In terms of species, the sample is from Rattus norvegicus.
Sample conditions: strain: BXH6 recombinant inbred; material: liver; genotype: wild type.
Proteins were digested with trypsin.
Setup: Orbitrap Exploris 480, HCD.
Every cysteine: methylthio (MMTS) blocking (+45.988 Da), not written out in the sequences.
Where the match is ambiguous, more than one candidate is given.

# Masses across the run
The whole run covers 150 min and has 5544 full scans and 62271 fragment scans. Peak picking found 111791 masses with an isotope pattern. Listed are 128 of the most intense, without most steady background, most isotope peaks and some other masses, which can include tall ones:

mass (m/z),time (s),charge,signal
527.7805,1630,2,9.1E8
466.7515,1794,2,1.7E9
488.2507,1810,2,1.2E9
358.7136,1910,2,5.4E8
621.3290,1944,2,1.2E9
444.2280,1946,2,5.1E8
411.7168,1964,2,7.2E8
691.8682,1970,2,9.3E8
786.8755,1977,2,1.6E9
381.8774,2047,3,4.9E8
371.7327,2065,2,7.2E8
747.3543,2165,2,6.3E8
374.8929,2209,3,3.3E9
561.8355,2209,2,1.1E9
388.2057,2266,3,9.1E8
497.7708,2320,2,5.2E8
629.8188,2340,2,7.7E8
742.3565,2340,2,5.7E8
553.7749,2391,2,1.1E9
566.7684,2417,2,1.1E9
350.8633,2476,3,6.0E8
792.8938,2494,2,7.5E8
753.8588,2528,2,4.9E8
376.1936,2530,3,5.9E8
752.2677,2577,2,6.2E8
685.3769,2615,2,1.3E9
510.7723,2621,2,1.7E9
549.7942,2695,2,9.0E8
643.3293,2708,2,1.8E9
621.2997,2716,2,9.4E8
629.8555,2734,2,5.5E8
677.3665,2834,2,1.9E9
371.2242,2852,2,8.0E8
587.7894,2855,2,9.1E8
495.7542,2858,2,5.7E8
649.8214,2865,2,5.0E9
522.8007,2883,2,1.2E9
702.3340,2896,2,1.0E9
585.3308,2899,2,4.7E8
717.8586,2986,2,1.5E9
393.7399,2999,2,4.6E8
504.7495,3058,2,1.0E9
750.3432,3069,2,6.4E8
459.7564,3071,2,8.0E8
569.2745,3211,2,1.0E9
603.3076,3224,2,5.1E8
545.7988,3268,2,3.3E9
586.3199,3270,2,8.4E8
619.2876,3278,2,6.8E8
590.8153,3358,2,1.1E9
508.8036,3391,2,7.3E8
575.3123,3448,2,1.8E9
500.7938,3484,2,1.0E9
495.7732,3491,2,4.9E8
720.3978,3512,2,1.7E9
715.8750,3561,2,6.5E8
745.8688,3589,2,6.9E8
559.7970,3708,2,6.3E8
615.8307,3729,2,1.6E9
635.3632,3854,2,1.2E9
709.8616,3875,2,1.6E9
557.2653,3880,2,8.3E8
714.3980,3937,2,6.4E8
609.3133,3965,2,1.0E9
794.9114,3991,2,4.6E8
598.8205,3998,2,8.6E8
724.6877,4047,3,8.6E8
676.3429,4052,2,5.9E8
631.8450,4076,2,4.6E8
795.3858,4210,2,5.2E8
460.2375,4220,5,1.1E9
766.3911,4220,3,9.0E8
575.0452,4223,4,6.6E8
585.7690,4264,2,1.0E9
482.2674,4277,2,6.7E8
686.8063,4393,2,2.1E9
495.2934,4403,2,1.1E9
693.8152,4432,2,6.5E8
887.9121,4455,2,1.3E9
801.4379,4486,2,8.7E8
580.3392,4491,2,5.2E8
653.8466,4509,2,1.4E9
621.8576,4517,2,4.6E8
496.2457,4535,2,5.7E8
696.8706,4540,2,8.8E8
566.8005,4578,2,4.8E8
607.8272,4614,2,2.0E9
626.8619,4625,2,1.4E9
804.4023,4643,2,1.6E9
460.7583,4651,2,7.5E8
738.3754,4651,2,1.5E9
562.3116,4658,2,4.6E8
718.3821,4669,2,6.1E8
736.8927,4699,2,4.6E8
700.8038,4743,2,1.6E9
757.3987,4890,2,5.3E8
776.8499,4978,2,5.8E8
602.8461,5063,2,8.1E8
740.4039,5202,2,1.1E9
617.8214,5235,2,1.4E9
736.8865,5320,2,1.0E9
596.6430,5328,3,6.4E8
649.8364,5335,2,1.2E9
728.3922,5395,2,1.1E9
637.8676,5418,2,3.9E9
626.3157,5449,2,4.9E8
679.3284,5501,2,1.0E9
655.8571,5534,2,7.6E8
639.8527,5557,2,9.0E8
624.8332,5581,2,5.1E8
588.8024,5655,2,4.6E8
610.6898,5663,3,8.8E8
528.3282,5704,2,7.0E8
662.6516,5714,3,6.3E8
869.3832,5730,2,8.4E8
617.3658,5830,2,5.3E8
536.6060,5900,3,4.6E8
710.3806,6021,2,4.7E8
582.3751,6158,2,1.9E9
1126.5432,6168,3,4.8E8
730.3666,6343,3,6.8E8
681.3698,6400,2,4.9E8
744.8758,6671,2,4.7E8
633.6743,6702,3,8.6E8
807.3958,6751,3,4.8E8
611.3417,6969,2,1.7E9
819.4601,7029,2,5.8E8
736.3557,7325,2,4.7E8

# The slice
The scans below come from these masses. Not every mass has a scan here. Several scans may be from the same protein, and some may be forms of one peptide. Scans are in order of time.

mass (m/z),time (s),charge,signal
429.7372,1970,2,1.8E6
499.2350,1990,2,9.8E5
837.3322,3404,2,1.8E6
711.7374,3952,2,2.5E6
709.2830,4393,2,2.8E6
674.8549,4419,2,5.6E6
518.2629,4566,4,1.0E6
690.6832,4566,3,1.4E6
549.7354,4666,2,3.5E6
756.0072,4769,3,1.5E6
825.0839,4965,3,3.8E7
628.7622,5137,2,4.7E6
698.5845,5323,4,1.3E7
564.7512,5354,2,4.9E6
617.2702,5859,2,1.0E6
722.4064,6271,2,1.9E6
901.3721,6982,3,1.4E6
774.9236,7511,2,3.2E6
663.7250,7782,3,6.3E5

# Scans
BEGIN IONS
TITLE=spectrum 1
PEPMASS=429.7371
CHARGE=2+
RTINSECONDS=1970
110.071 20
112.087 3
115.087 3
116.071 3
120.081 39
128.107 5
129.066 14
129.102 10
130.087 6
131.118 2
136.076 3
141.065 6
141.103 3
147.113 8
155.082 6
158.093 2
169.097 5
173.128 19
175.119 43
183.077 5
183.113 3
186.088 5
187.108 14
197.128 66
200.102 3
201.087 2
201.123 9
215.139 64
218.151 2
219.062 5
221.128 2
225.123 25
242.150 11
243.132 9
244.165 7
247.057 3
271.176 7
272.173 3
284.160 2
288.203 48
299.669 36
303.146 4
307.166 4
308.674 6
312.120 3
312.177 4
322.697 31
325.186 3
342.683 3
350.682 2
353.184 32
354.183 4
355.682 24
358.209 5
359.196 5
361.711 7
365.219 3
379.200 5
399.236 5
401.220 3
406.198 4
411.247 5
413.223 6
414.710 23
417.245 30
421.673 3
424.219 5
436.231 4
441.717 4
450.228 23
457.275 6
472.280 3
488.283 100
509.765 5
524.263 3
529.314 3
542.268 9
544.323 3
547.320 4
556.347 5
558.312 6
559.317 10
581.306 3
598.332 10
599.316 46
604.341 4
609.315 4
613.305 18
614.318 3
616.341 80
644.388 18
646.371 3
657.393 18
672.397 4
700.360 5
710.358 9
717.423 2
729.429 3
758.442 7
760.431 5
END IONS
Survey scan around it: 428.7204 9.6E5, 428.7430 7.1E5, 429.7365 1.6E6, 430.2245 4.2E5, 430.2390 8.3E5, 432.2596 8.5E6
Fragment ions:
175.12 y1 +R
288.20 y2 +I
417.25 y3 +E
488.28 y4 +A
616.34 y5 +Q
308.67 y5++
729.43 y6 +L
365.22 y6++
243.13 b2 +EL
158.09 y1-NH3
271.18 y2-NH3
399.24 y3-H2O
598.33 y5-H2O
599.32 y5-NH3
299.67 y5-H2O++
225.12 b2-H2O
353.18 b3-H2O
424.22 b4-H2O
215.14 a2
183.08 internal AE-H2O
200.10 internal QA
201.09 internal AE
242.15 internal LQ
112.09 imm R-NH3
Putative IDs:
* ELQAEIR	0.80
* ELQAELR	0.10
* EIQAEIR	0.10
These differ only by I and L, which have the same mass.

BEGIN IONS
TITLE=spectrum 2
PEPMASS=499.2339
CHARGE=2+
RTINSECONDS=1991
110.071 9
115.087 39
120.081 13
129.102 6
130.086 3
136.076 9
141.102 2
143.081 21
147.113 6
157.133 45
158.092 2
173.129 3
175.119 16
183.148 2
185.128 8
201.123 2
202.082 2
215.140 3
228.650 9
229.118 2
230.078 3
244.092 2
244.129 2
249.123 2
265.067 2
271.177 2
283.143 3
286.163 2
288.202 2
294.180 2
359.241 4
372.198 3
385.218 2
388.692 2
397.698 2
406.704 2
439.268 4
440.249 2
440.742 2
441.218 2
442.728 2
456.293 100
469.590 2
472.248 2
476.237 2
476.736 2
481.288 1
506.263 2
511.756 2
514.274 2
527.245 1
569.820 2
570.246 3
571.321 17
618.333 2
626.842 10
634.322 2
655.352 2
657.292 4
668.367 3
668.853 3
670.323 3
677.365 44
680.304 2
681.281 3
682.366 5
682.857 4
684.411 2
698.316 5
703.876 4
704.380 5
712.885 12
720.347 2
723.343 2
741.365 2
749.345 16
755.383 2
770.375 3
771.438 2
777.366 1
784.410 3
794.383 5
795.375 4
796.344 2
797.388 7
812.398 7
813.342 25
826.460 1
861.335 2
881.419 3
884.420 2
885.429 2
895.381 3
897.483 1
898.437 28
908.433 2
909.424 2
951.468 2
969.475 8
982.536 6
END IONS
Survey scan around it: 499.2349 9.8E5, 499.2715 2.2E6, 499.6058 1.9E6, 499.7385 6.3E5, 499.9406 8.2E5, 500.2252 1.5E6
Fragment ions:
147.11 y1 +K
294.18 y2 +F
441.22 y3 +M(ox)
698.32 y5 +QE
813.34 y6 +D
185.13 b2 +AI
129.10 y1-H2O
130.09 y1-NH3
506.26 y4-CH4SO
634.32 y5-CH4SO
680.30 y5-H2O
681.28 y5-NH3
749.35 y6-CH4SO
157.13 a2
120.08 imm F
Putative IDs:
* AIDQEM(ox)FK	0.90

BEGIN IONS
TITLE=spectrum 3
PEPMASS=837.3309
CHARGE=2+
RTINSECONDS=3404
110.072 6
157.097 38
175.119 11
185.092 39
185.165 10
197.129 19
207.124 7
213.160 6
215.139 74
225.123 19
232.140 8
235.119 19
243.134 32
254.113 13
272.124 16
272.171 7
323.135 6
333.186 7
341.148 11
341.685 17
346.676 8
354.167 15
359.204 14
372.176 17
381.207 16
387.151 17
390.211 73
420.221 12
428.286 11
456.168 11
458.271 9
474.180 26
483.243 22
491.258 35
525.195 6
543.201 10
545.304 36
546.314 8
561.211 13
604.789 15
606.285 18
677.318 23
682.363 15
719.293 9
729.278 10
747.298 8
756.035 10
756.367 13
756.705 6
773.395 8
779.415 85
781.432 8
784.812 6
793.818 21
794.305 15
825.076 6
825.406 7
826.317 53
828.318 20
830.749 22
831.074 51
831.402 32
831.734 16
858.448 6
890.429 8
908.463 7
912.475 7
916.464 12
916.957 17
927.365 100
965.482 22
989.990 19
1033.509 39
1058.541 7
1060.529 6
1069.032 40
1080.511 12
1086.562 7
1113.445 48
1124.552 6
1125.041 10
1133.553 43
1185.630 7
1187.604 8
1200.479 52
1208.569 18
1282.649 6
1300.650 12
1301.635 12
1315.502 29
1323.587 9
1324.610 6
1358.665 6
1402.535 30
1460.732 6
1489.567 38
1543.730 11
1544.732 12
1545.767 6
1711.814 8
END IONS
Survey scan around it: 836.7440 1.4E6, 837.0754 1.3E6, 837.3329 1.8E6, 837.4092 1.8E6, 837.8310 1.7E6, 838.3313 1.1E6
Fragment ions:
175.12 y1 +R
232.14 y2 +G
333.19 y3 +T
420.22 y4 +S
491.26 y5 +A
606.29 y6 +D
677.32 y7 +A
826.32 y8 +C
927.37 y9 +T
1113.45 y10 +W
1200.48 y11 +S
1315.50 y12 +D
1402.54 y13 +S
1489.57 y14 +S
793.82 y15++ +P
185.09 b2 +SP
272.12 b3 +S
474.18 b5 +SD
561.21 b6 +S
747.30 b7 +W
784.81 y15-H2O++
254.11 b3-H2O
341.15 b4-H2O
456.17 b5-H2O
543.20 b6-H2O
729.28 b7-H2O
157.10 a2
828.32 p-H2O++
387.15 internal PSSD
Putative IDs:
* SPSSDSWTCADASTGR	0.99

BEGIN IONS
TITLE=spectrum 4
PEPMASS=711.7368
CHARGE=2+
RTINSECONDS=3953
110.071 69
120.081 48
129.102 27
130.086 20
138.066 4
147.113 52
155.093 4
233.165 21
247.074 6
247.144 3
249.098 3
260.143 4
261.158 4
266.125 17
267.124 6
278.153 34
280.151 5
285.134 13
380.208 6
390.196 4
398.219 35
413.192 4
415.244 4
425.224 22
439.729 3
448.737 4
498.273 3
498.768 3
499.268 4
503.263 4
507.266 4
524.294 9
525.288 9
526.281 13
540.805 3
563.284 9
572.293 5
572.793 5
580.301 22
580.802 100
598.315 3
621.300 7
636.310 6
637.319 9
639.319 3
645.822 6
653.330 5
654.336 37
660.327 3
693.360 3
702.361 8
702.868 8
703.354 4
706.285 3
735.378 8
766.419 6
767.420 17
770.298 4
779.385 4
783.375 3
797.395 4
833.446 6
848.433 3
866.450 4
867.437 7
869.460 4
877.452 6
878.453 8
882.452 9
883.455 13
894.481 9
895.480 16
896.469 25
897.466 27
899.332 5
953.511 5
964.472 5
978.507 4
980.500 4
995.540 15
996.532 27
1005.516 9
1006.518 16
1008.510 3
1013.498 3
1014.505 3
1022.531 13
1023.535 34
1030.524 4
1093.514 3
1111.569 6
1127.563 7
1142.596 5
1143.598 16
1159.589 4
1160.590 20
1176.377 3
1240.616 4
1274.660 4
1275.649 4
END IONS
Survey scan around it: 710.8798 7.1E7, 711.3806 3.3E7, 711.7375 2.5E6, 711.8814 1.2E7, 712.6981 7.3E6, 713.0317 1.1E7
Fragment ions:
621.30 y5
770.30 y6 +C
899.33 y7 +E
1176.38 y9 +CQ
247.07 b2 +MD
Putative IDs:
* MDCQECPEGYR	0.90
Likely interfering peptide: IFHQQLEVFMK, charge 2, m/z 710.38; its peaks: y1 147.11, b2 261.16, y2 278.15, b3 398.22, y3 425.22, y5 653.33, b5 654.34, y6 766.42, b6 767.42, y8 1022.53, b9 1142.60, y9 1159.59

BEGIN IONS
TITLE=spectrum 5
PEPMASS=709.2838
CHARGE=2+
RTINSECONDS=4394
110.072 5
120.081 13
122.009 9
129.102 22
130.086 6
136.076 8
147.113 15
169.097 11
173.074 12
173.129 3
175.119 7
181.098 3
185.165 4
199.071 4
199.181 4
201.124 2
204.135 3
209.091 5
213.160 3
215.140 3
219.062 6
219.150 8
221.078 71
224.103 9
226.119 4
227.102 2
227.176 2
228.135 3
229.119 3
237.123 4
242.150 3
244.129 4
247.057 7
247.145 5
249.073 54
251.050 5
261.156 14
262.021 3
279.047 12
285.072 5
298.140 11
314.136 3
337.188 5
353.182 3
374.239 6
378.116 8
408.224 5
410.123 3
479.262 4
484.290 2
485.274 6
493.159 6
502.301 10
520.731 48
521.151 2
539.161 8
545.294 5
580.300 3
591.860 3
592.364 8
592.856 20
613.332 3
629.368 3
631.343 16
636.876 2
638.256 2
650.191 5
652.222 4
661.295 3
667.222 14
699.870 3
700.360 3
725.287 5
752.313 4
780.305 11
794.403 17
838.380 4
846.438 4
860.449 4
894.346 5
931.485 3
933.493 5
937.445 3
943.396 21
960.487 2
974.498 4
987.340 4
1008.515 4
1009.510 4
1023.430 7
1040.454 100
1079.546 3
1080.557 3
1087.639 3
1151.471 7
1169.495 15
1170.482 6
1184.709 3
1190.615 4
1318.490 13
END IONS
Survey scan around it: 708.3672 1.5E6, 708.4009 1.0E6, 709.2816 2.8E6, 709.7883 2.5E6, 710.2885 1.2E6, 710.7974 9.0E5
Fragment ions:
147.11 y1 +K
261.16 y2 +N
374.24 y3 +L
502.30 y4 +Q
631.34 y5 +E
794.40 y6 +Y
943.40 y7 +C
1040.45 y8 +P
520.73 y8++
1169.50 y9 +E
1318.49 y10 +C
249.07 b2 +VC
378.12 b3 +E
129.10 y1-H2O
130.09 y1-NH3
244.13 y2-NH3
484.29 y4-H2O
485.27 y4-NH3
613.33 y5-H2O
1023.43 y8-NH3
221.08 a2
209.09 internal EP-H2O
219.06 internal PC-CO
227.10 internal EP
228.14 internal LN
242.15 internal QL
247.06 internal PC
251.05 internal CE-CO
279.05 internal CE
410.12 internal PCY
539.16 internal EPCY
667.22 internal PCYEQ
780.31 internal PCYEQL
136.08 imm Y
Putative IDs:
* VCEPCYEQLNK	0.99

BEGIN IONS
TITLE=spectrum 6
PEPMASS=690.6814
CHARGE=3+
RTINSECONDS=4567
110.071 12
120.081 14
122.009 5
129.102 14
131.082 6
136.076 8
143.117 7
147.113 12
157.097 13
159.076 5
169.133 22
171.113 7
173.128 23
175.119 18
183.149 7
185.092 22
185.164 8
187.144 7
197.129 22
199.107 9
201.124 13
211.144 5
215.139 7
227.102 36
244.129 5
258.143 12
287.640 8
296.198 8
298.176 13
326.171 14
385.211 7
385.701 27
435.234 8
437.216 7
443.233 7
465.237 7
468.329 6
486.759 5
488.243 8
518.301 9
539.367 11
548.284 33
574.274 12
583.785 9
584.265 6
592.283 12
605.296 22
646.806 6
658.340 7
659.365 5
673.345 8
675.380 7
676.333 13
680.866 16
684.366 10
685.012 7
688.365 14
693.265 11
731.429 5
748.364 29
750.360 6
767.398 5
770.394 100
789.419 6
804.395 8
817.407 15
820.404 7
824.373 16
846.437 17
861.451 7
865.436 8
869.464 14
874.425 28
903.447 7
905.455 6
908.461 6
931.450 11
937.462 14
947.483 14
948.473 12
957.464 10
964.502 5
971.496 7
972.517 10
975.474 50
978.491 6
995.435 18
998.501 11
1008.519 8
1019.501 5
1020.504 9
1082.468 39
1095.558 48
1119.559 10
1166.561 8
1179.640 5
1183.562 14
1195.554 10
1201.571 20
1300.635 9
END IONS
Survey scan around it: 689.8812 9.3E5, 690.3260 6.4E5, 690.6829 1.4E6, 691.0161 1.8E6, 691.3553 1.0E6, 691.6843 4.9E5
Fragment ions:
175.12 y1 +R
437.22 y3 +FD
574.27 y4 +H
287.64 y4++
673.35 y5 +V
770.39 y6 +P
385.70 y6++
869.46 y7 +V
435.23 y7++
998.50 y8 +E
1095.56 y9 +P
548.28 y9++
957.46 y17++
468.33 b4
539.37 b5 +A
688.37 b6 +C
817.41 b7 +E
874.43 b8 +G
975.47 b9 +T
488.24 b9++
1201.57 b11 +PE
1300.64 b12 +V
120.08 b2-NH3++
1183.56 b11-H2O
592.28 b11-H2O++
846.44 a8
947.48 a9
685.01 p-NH3+++
131.08 internal GT-CO
159.08 internal GT
169.13 internal VP-CO
171.11 internal TP-CO
197.13 internal VP
199.11 internal TP
227.10 internal PE
296.20 internal VPV
326.17 internal PEV
110.07 imm H
Putative IDs:
* RVVIACEGTPEVPVHFDR	0.99

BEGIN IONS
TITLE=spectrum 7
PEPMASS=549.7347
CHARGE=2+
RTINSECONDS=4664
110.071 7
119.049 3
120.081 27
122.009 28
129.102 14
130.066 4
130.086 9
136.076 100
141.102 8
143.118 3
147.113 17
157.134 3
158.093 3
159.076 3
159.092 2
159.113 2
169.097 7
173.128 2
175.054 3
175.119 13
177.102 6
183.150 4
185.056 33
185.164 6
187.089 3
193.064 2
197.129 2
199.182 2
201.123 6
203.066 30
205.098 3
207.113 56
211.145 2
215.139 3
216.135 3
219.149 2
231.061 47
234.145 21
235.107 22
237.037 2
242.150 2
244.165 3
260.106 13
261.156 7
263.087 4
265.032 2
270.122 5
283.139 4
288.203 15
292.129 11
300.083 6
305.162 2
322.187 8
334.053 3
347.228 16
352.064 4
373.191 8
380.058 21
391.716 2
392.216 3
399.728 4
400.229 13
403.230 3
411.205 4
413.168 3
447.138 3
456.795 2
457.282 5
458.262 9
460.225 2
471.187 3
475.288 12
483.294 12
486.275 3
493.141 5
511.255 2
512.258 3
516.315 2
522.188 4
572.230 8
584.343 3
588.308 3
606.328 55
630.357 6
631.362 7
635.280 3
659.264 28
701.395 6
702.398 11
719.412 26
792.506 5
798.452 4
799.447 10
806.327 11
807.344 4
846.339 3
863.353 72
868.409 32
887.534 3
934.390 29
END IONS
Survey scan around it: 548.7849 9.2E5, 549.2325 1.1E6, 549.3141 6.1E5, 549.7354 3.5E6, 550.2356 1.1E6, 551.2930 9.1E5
Fragment ions:
147.11 y1 +K
234.15 y2 +S
347.23 y3 +L
475.29 y4 +Q
606.33 y5 +M
719.41 y6 +L
868.41 y7 +C
231.06 b2 +DD
380.06 b3 +C
493.14 b4 +L
129.10 y1-H2O
130.09 y1-NH3
216.14 y2-H2O
458.26 y4-NH3
701.40 y6-H2O
203.07 a2
352.06 a3
373.19 internal LMQ
460.23 internal MQLS
486.28 internal LMQL
522.19 internal CLMQ
Putative IDs:
* DDCLMQLSK	0.99

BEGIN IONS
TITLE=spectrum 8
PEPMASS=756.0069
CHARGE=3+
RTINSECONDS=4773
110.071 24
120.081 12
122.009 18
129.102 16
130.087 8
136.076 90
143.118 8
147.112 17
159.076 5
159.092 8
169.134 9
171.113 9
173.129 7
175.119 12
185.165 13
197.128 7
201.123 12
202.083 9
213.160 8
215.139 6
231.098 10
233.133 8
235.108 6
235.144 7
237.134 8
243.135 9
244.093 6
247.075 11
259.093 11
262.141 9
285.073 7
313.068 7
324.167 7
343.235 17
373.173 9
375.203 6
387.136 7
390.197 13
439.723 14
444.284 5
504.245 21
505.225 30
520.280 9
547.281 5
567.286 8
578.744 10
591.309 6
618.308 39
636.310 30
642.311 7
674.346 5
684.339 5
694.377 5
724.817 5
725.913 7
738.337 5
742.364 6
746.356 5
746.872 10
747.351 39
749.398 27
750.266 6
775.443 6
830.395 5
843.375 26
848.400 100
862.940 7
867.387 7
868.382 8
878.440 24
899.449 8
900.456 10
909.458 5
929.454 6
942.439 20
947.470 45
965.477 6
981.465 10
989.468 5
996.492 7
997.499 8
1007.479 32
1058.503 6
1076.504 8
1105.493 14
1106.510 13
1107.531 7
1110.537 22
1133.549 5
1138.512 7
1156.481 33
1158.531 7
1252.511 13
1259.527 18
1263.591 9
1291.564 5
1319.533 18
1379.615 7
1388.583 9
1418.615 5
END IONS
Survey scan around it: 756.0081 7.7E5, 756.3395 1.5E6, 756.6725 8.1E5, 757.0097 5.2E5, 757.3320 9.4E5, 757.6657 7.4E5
Fragment ions:
147.11 y1 +K
262.14 y2 +D
390.20 y3 +Q
505.23 y4 +D
618.31 y5 +I
747.35 y6 +E
848.40 y7 +T
947.47 y8 +V
1110.54 y9 +Y
1259.53 y10 +C
1388.58 y11 +E
237.13 b2 +VH
324.17 b3 +S
636.31 b7
749.40 b8 +L
375.20 b8++
878.44 b9 +E
439.72 b9++
1007.48 b10 +E
504.25 b10++
1156.48 b11 +C
578.74 b11++
1319.53 b12 +Y
1418.62 b13 +V
129.10 y1-H2O
130.09 y1-NH3
373.17 y3-NH3
830.40 y7-H2O
929.45 y8-H2O
989.47 b10-H2O
173.13 internal VT-CO
201.12 internal VT
215.14 internal LE-CO
231.10 internal TE
243.14 internal LE
244.09 internal DQ
259.09 internal EE
285.07 internal CY-CO
313.07 internal CY
110.07 imm H
136.08 imm Y
Putative IDs:
* VHSPSGALEECYVTEIDQDK	0.99
Likely interfering peptide: MDGTYVCSYTPVK, charge 2, m/z 755.33; its peaks: b2 247.08, y3 343.24, y4 444.28, y6 694.38, y7 843.38, y8 942.44

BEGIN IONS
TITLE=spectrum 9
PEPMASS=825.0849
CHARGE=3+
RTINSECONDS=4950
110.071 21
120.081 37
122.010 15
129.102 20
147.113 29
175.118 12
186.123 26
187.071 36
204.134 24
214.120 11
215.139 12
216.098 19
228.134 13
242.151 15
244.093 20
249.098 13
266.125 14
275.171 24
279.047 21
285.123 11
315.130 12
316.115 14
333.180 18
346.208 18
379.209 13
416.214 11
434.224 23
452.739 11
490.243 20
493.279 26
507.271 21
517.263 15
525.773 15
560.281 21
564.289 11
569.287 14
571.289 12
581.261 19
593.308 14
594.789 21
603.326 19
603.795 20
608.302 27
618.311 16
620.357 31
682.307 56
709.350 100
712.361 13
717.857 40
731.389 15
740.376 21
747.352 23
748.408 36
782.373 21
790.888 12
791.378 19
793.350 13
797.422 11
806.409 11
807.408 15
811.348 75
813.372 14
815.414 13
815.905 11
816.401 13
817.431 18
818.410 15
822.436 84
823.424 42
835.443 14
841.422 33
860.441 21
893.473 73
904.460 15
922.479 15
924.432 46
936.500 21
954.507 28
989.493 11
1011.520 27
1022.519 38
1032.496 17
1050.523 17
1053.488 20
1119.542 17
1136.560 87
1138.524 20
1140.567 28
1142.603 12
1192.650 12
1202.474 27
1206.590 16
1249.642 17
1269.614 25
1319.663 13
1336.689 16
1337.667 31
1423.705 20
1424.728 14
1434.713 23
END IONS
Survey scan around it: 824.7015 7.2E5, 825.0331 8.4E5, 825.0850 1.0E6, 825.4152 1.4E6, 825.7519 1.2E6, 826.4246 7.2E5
Fragment ions:
147.11 y1 +K
204.13 y2 +G
275.17 y3 +A
346.21 y4 +A
493.28 y5 +F
608.30 y6 +D
709.35 y7 +T
822.44 y8 +I
893.47 y9 +A
1022.52 y10 +E
1136.56 y11 +N
1249.64 y12 +L
1336.69 y13 +S
1423.71 y14 +S
712.36 y14++
266.13 b2 +QH
379.21 b3 +L
507.27 b4 +Q
620.36 b5 +I
748.41 b6 +Q
835.44 b7 +S
922.48 b8 +S
1050.52 b9 +Q
525.77 b9++
569.29 b10++ +S
1337.67 b12 +SL
790.89 b14++ +NE
129.10 y1-H2O
186.12 y2-H2O
249.10 b2-NH3
490.24 b4-NH3
603.33 b5-NH3
731.39 b6-NH3
817.43 b7-H2O
818.41 b7-NH3
904.46 b8-H2O
452.74 b8-H2O++
517.26 b9-NH3++
1119.54 b10-H2O
560.28 b10-H2O++
1206.59 b11-H2O
603.80 b11-H2O++
1319.66 b12-H2O
1434.71 b13-NH3
717.86 b13-NH3++
782.37 b14-NH3++
215.14 internal IT
216.10 internal QS
228.13 internal LN
242.15 internal LQ
244.09 internal NE
315.13 internal NEA
416.21 internal IQSS
110.07 imm H
120.08 imm F
Putative IDs:
* QHLQIQSSQSSLNEAITDFAAGK	0.99

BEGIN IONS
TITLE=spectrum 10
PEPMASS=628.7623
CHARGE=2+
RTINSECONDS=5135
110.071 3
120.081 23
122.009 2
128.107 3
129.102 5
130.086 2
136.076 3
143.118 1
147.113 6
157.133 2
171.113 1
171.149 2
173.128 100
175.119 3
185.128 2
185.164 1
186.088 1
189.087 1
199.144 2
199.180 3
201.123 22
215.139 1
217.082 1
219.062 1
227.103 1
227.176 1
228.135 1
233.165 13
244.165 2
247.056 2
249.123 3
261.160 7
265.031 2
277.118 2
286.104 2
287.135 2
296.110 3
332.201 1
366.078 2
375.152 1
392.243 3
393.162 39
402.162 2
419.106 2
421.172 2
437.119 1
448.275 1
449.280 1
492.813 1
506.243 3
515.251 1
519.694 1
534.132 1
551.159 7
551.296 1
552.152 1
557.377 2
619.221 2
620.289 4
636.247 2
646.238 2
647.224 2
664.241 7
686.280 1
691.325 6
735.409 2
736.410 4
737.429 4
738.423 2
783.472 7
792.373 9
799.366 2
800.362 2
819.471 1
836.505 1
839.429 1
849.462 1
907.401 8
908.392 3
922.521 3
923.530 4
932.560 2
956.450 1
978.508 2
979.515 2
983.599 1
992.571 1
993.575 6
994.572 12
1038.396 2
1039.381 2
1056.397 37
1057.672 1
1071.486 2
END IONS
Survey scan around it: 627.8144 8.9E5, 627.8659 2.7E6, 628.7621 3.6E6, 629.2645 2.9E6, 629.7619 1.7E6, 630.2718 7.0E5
Fragment ions:
147.11 y1 +K
296.11 y2 +C
393.16 y3 +P
506.24 y4 +I
620.29 y5 +N
691.33 y6 +A
792.37 y7 +T
907.40 y8 +D
1056.40 y9 +C
201.12 b2 +SI
129.10 y1-H2O
130.09 y1-NH3
375.15 y3-H2O
1038.40 y9-H2O
519.69 y9-H2O++
619.22 b6-H2O
173.13 a2
186.09 internal AN
189.09 internal DT-CO
217.08 internal DT
219.06 internal PC-CO
228.14 internal NI
247.06 internal PC
265.03 internal CD
287.14 internal TAN
366.08 internal CDT
402.16 internal DTAN
437.12 internal CDTA
Putative IDs:
* SICDTANIPCK	0.99

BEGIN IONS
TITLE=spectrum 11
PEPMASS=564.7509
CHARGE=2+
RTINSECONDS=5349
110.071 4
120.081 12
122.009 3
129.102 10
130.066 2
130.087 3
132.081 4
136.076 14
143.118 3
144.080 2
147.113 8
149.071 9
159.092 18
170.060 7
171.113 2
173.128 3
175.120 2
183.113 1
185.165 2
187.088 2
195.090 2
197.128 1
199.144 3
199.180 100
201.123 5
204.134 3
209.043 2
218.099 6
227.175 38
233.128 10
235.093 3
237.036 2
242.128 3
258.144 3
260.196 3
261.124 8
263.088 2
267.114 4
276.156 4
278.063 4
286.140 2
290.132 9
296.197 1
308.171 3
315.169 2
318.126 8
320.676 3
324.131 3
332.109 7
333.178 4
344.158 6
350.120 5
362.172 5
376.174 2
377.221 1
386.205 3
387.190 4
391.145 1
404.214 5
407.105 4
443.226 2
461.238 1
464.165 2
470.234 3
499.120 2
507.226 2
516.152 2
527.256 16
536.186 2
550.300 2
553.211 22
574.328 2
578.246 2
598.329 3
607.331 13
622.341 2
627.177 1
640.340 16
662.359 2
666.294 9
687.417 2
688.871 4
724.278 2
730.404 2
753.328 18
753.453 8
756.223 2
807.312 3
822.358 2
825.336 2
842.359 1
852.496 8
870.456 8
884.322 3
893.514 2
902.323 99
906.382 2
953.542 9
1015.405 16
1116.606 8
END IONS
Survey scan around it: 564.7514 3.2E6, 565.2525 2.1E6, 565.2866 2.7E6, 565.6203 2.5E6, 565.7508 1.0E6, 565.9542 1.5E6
Fragment ions:
147.11 y1 +K
276.16 y2 +E
404.21 y3 +Q
553.21 y4 +C
666.29 y5 +I
753.33 y6 +S
902.32 y7 +C
1015.41 y8 +L
227.18 b2 +LL
376.17 b3 +C
129.10 y1-H2O
130.09 y1-NH3
258.14 y2-H2O
386.21 y3-H2O
387.19 y3-NH3
536.19 y4-NH3
199.18 a2
173.13 internal SI-CO
183.11 internal SI-H2O
201.12 internal SI
209.04 internal CS-CO
235.09 internal LC-CO
237.04 internal CS
263.09 internal LC
278.06 internal CQ
332.11 internal LCS-H2O
350.12 internal LCS
391.15 internal ICQ
407.11 internal CQE
499.12 internal CSIC
Putative IDs:
* LLCSICQEK	0.99
Likely interfering peptide: WMYPYTVLLGHEGK, charge 3, m/z 565.29; its peaks: y2 204.13, b2 318.13, y3 333.18, y4 470.23, y5 527.26, b4 578.25, y6 640.34, b6 842.36, y8 852.50, y9 953.54, y10 1116.61

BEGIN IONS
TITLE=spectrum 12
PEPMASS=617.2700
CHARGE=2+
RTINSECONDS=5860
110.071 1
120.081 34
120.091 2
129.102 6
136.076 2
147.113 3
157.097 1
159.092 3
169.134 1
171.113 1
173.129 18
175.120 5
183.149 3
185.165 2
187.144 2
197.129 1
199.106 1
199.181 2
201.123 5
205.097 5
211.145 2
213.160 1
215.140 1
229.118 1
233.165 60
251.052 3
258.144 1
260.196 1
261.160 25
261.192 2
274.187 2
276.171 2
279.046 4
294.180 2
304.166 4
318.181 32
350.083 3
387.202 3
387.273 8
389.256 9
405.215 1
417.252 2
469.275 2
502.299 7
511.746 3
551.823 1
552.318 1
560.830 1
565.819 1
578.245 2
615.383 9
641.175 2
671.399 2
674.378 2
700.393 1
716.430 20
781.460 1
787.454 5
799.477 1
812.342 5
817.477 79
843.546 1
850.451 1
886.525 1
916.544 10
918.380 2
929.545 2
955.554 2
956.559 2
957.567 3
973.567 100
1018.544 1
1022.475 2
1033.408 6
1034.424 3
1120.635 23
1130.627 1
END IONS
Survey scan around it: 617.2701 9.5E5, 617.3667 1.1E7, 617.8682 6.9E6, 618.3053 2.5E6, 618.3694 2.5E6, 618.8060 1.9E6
Fragment ions:
147.11 y1 +K
294.18 y2 +F
918.38 y7
1033.41 y8 +D
201.12 b2 +SL
578.25 b5 +DDF
129.10 y1-H2O
276.17 y2-H2O
173.13 a2
120.08 imm F
Putative IDs:
* SLDDFNCVFK	0.90
Likely interfering peptide: IFGVTTLDIVR, charge 2, m/z 617.36; its peaks: y1 175.12, b2 261.16, y2 274.19, b3 318.18, y3 387.27, b4 417.25, y4 502.30, y5 615.38, y6 716.43, y7 817.48, y8 916.54, y9 973.57, y10 1120.64

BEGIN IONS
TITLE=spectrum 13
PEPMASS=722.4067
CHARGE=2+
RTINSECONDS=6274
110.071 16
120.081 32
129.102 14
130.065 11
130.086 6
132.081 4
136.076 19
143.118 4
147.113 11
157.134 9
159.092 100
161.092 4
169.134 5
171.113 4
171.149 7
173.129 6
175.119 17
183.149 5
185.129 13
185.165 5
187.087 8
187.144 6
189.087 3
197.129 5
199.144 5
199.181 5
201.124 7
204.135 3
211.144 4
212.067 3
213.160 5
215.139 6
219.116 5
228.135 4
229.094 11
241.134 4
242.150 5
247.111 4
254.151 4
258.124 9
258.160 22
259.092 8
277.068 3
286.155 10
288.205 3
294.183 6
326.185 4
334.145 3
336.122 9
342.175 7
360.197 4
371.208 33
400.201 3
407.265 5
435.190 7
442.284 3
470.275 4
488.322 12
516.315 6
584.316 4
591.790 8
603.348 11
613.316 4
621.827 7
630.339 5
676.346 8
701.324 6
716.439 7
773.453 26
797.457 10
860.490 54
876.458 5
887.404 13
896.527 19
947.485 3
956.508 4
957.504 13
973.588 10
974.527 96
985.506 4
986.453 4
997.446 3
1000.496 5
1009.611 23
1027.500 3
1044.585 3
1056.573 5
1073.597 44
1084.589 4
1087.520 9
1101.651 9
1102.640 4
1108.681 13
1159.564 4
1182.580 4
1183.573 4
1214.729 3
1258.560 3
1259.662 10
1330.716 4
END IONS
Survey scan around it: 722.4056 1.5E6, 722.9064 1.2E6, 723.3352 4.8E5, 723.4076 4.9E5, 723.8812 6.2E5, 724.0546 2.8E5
Fragment ions:
175.12 y1 +R
288.21 y2 +L
488.32 y4 +SI
603.35 y5 +D
716.44 y6 +L
773.45 y7 +G
860.49 y8 +S
974.53 y9 +N
1073.60 y10 +V
1259.66 y11 +W
630.34 y11++
1330.72 y12 +A
185.13 b2 +LA
371.21 b3 +W
470.28 b4 +V
584.32 b5 +N
956.51 y9-H2O
957.50 y9-NH3
1056.57 y10-NH3
621.83 y11-NH3++
157.13 a2
442.28 a4
143.12 internal GL-CO
171.11 internal GL
173.13 internal SI-CO
201.12 internal SI
258.12 internal AW
258.16 internal WV-CO
286.16 internal WV
400.20 internal WVN
159.09 imm W
Putative IDs:
* LAWVNSGLDSILR	0.99
Likely interfering peptide: TSM(ox)VLVNYLLFK, charge 2, m/z 722.39; its peaks: y1 147.11, b2 189.09, y2 294.18, b3 336.12, y3 407.27, b4 435.19, y6 797.46, y7 896.53, y8 1009.61, y9 1108.68

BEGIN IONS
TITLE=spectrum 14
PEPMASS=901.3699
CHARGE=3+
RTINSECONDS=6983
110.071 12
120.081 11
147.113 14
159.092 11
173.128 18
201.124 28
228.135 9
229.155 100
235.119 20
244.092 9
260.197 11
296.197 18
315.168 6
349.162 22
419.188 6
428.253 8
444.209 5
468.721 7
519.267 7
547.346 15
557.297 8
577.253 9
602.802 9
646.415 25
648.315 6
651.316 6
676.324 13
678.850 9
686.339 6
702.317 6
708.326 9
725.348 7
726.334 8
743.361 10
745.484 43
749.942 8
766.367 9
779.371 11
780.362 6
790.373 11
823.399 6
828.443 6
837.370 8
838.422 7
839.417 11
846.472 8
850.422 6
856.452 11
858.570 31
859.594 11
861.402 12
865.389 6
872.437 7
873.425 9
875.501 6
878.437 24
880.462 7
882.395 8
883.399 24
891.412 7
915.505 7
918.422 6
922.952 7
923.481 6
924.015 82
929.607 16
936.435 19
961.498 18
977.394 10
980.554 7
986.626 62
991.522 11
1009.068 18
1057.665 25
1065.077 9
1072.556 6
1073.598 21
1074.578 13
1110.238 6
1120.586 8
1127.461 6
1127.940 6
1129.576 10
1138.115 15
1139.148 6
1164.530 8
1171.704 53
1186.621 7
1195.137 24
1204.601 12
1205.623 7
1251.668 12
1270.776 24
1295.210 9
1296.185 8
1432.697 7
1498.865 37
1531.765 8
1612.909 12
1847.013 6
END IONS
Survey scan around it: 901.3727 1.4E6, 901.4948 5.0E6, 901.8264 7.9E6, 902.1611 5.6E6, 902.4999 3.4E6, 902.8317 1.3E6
Fragment ions:
229.16 y2 +PL
837.37 b7
419.19 b7++
936.44 b8 +V
468.72 b8++
1164.53 b10 +PM
977.39 b16++
1127.46 b18++ +WN
872.44 b8-CH4SO
918.42 b8-H2O
110.07 imm H
159.09 imm W
Putative IDs:
* M(ox)SHTLNHVPMPCDWNQWNCAPL	0.90

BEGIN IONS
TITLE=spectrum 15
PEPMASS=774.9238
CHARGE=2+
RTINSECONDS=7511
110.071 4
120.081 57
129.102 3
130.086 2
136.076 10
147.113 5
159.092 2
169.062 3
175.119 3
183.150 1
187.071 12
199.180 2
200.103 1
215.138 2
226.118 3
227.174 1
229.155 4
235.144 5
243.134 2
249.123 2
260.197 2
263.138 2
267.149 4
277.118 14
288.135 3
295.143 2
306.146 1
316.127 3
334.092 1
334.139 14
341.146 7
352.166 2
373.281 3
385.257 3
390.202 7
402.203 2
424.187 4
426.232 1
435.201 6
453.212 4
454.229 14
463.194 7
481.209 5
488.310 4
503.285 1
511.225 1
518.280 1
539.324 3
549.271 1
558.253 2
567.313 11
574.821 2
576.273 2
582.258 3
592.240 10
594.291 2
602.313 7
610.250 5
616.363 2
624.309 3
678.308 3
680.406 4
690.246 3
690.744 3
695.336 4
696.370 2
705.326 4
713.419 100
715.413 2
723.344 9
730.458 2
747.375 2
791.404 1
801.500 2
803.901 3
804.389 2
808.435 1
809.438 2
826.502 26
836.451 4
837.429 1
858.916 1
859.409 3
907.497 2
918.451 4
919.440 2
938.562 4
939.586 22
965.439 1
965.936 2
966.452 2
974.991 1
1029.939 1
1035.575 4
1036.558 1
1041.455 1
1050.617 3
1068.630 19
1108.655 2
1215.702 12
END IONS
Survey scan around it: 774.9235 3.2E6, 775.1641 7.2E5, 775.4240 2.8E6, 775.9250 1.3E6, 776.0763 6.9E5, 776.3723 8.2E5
Fragment ions:
147.11 y1 +K
260.20 y2 +I
373.28 y3 +L
488.31 y4 +D
616.36 y5 +Q
713.42 y6 +P
826.50 y7 +I
939.59 y8 +L
1068.63 y9 +E
1215.70 y10 +F
187.07 b2 +EG
334.14 b3 +F
481.21 b4 +F
610.25 b5 +E
129.10 y1-H2O
130.09 y1-NH3
1050.62 y9-H2O
169.06 b2-H2O
316.13 b3-H2O
463.19 b4-H2O
592.24 b5-H2O
705.33 b6-H2O
306.15 a3
453.21 a4
582.26 a5
199.18 internal LI-CO
215.14 internal EL-CO
226.12 internal PQ
227.17 internal LI
243.13 internal EL
249.12 internal FE-CO
267.15 internal FF-CO
277.12 internal FE
295.14 internal FF
341.15 internal PQD
352.17 internal GFF
390.20 internal FEL
424.19 internal FFE
454.23 internal IPQD
503.29 internal FELI
567.31 internal PQDLI
120.08 imm F
Putative IDs:
* EGFFELIPQDLIK	0.99

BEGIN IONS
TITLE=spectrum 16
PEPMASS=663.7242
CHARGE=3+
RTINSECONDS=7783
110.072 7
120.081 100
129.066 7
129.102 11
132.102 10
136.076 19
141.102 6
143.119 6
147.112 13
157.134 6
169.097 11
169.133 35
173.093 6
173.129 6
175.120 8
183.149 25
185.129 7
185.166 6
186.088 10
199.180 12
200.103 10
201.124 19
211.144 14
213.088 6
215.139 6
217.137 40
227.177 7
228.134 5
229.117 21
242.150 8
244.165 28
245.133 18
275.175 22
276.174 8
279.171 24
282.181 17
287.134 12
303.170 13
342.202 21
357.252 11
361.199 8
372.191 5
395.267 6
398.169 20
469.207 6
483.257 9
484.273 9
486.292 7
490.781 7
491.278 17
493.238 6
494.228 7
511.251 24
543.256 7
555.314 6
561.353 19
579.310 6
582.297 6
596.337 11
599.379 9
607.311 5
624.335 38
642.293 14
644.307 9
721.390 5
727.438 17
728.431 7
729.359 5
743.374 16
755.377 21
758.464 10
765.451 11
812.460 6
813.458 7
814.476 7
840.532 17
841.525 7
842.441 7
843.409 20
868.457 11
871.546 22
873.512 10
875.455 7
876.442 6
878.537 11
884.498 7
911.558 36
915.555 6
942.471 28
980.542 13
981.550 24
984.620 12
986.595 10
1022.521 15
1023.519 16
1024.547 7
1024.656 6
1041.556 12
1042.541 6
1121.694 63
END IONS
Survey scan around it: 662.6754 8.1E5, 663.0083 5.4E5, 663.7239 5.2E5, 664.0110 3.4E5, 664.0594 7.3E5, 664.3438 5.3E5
Fragment ions:
147.11 y1 +K
244.17 y2 +P
357.25 y3 +L
486.29 y4 +E
599.38 y5 +L
727.44 y6 +Q
840.53 y7 +I
911.56 y8 +A
1024.66 y9 +I
1121.69 y10 +P
561.35 y10++
245.13 b2 +LM
642.29 b6
755.38 b7 +L
868.46 b8 +L
129.10 y1-H2O
758.46 y14-NH3++
217.14 a2
282.18 internal PIA
395.27 internal LPIA
398.17 internal PDGQ
511.25 internal PDGQL
624.34 internal PDGQLL
Putative IDs:
* LMPDGQLLPIAIQLELPK	0.99

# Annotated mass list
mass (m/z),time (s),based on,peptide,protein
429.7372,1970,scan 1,ELQAEIR (I or L uncertain),C1h19orf12
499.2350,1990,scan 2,AIDQEM(ox)FK,Glyatl1
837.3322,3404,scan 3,SPSSDSWTCADASTGR,Arfgap1
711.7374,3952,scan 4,MDCQECPEGYR,Flna
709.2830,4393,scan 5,VCEPCYEQLNK,Hgs
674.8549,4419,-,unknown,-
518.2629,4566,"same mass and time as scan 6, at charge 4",RVVIACEGTPEVPVHFDR,Rnase4
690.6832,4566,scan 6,RVVIACEGTPEVPVHFDR,Rnase4
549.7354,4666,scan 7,DDCLMQLSK,Cryl1
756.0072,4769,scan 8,VHSPSGALEECYVTEIDQDK,Flna
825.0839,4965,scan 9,QHLQIQSSQSSLNEAITDFAAGK,Glyatl1
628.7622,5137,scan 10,SICDTANIPCK,Rnase4
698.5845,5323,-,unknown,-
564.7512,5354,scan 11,LLCSICQEK,C1h19orf12
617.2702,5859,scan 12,SLDDFNCVFK,Alox15
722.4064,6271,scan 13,LAWVNSGLDSILR,Il6st
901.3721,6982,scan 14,M(ox)SHTLNHVPMPCDWNQWNCAPL,Glyatl1
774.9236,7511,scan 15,EGFFELIPQDLIK,Nedd4
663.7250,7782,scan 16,LMPDGQLLPIAIQLELPK,Alox15

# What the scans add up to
- Scans 1 and 11: 2 peptides of Similar to human chromosome 19 open reading frame 12 (C1h19orf12, D3ZWS2). These scans cover residues 15-23 and 136-142 of its 145 residues.
- Scans 2, 9 and 14: 3 peptides of Glycine N-acyltransferase-like protein (Glyatl1, B1H250). These scans cover residues 99-121, 162-169 and 275-296 of its 296 residues.
- Scans 4 and 8: 2 peptides of Filamin A (Flna, A0A8I5ZV49). These scans cover residues 2368-2387 and 2474-2484 of its 2647 residues.
- Scans 6 and 10: 2 peptides of Ribonuclease 4 (Rnase4, O55004). These scans cover residues 83-93 and 130-147 of its 147 residues.
- Scans 12 and 16: 2 peptides of Polyunsaturated fatty acid lipoxygenase ALOX15 (Alox15, Q02759). These scans cover residues 200-209 and 306-323 of its 663 residues.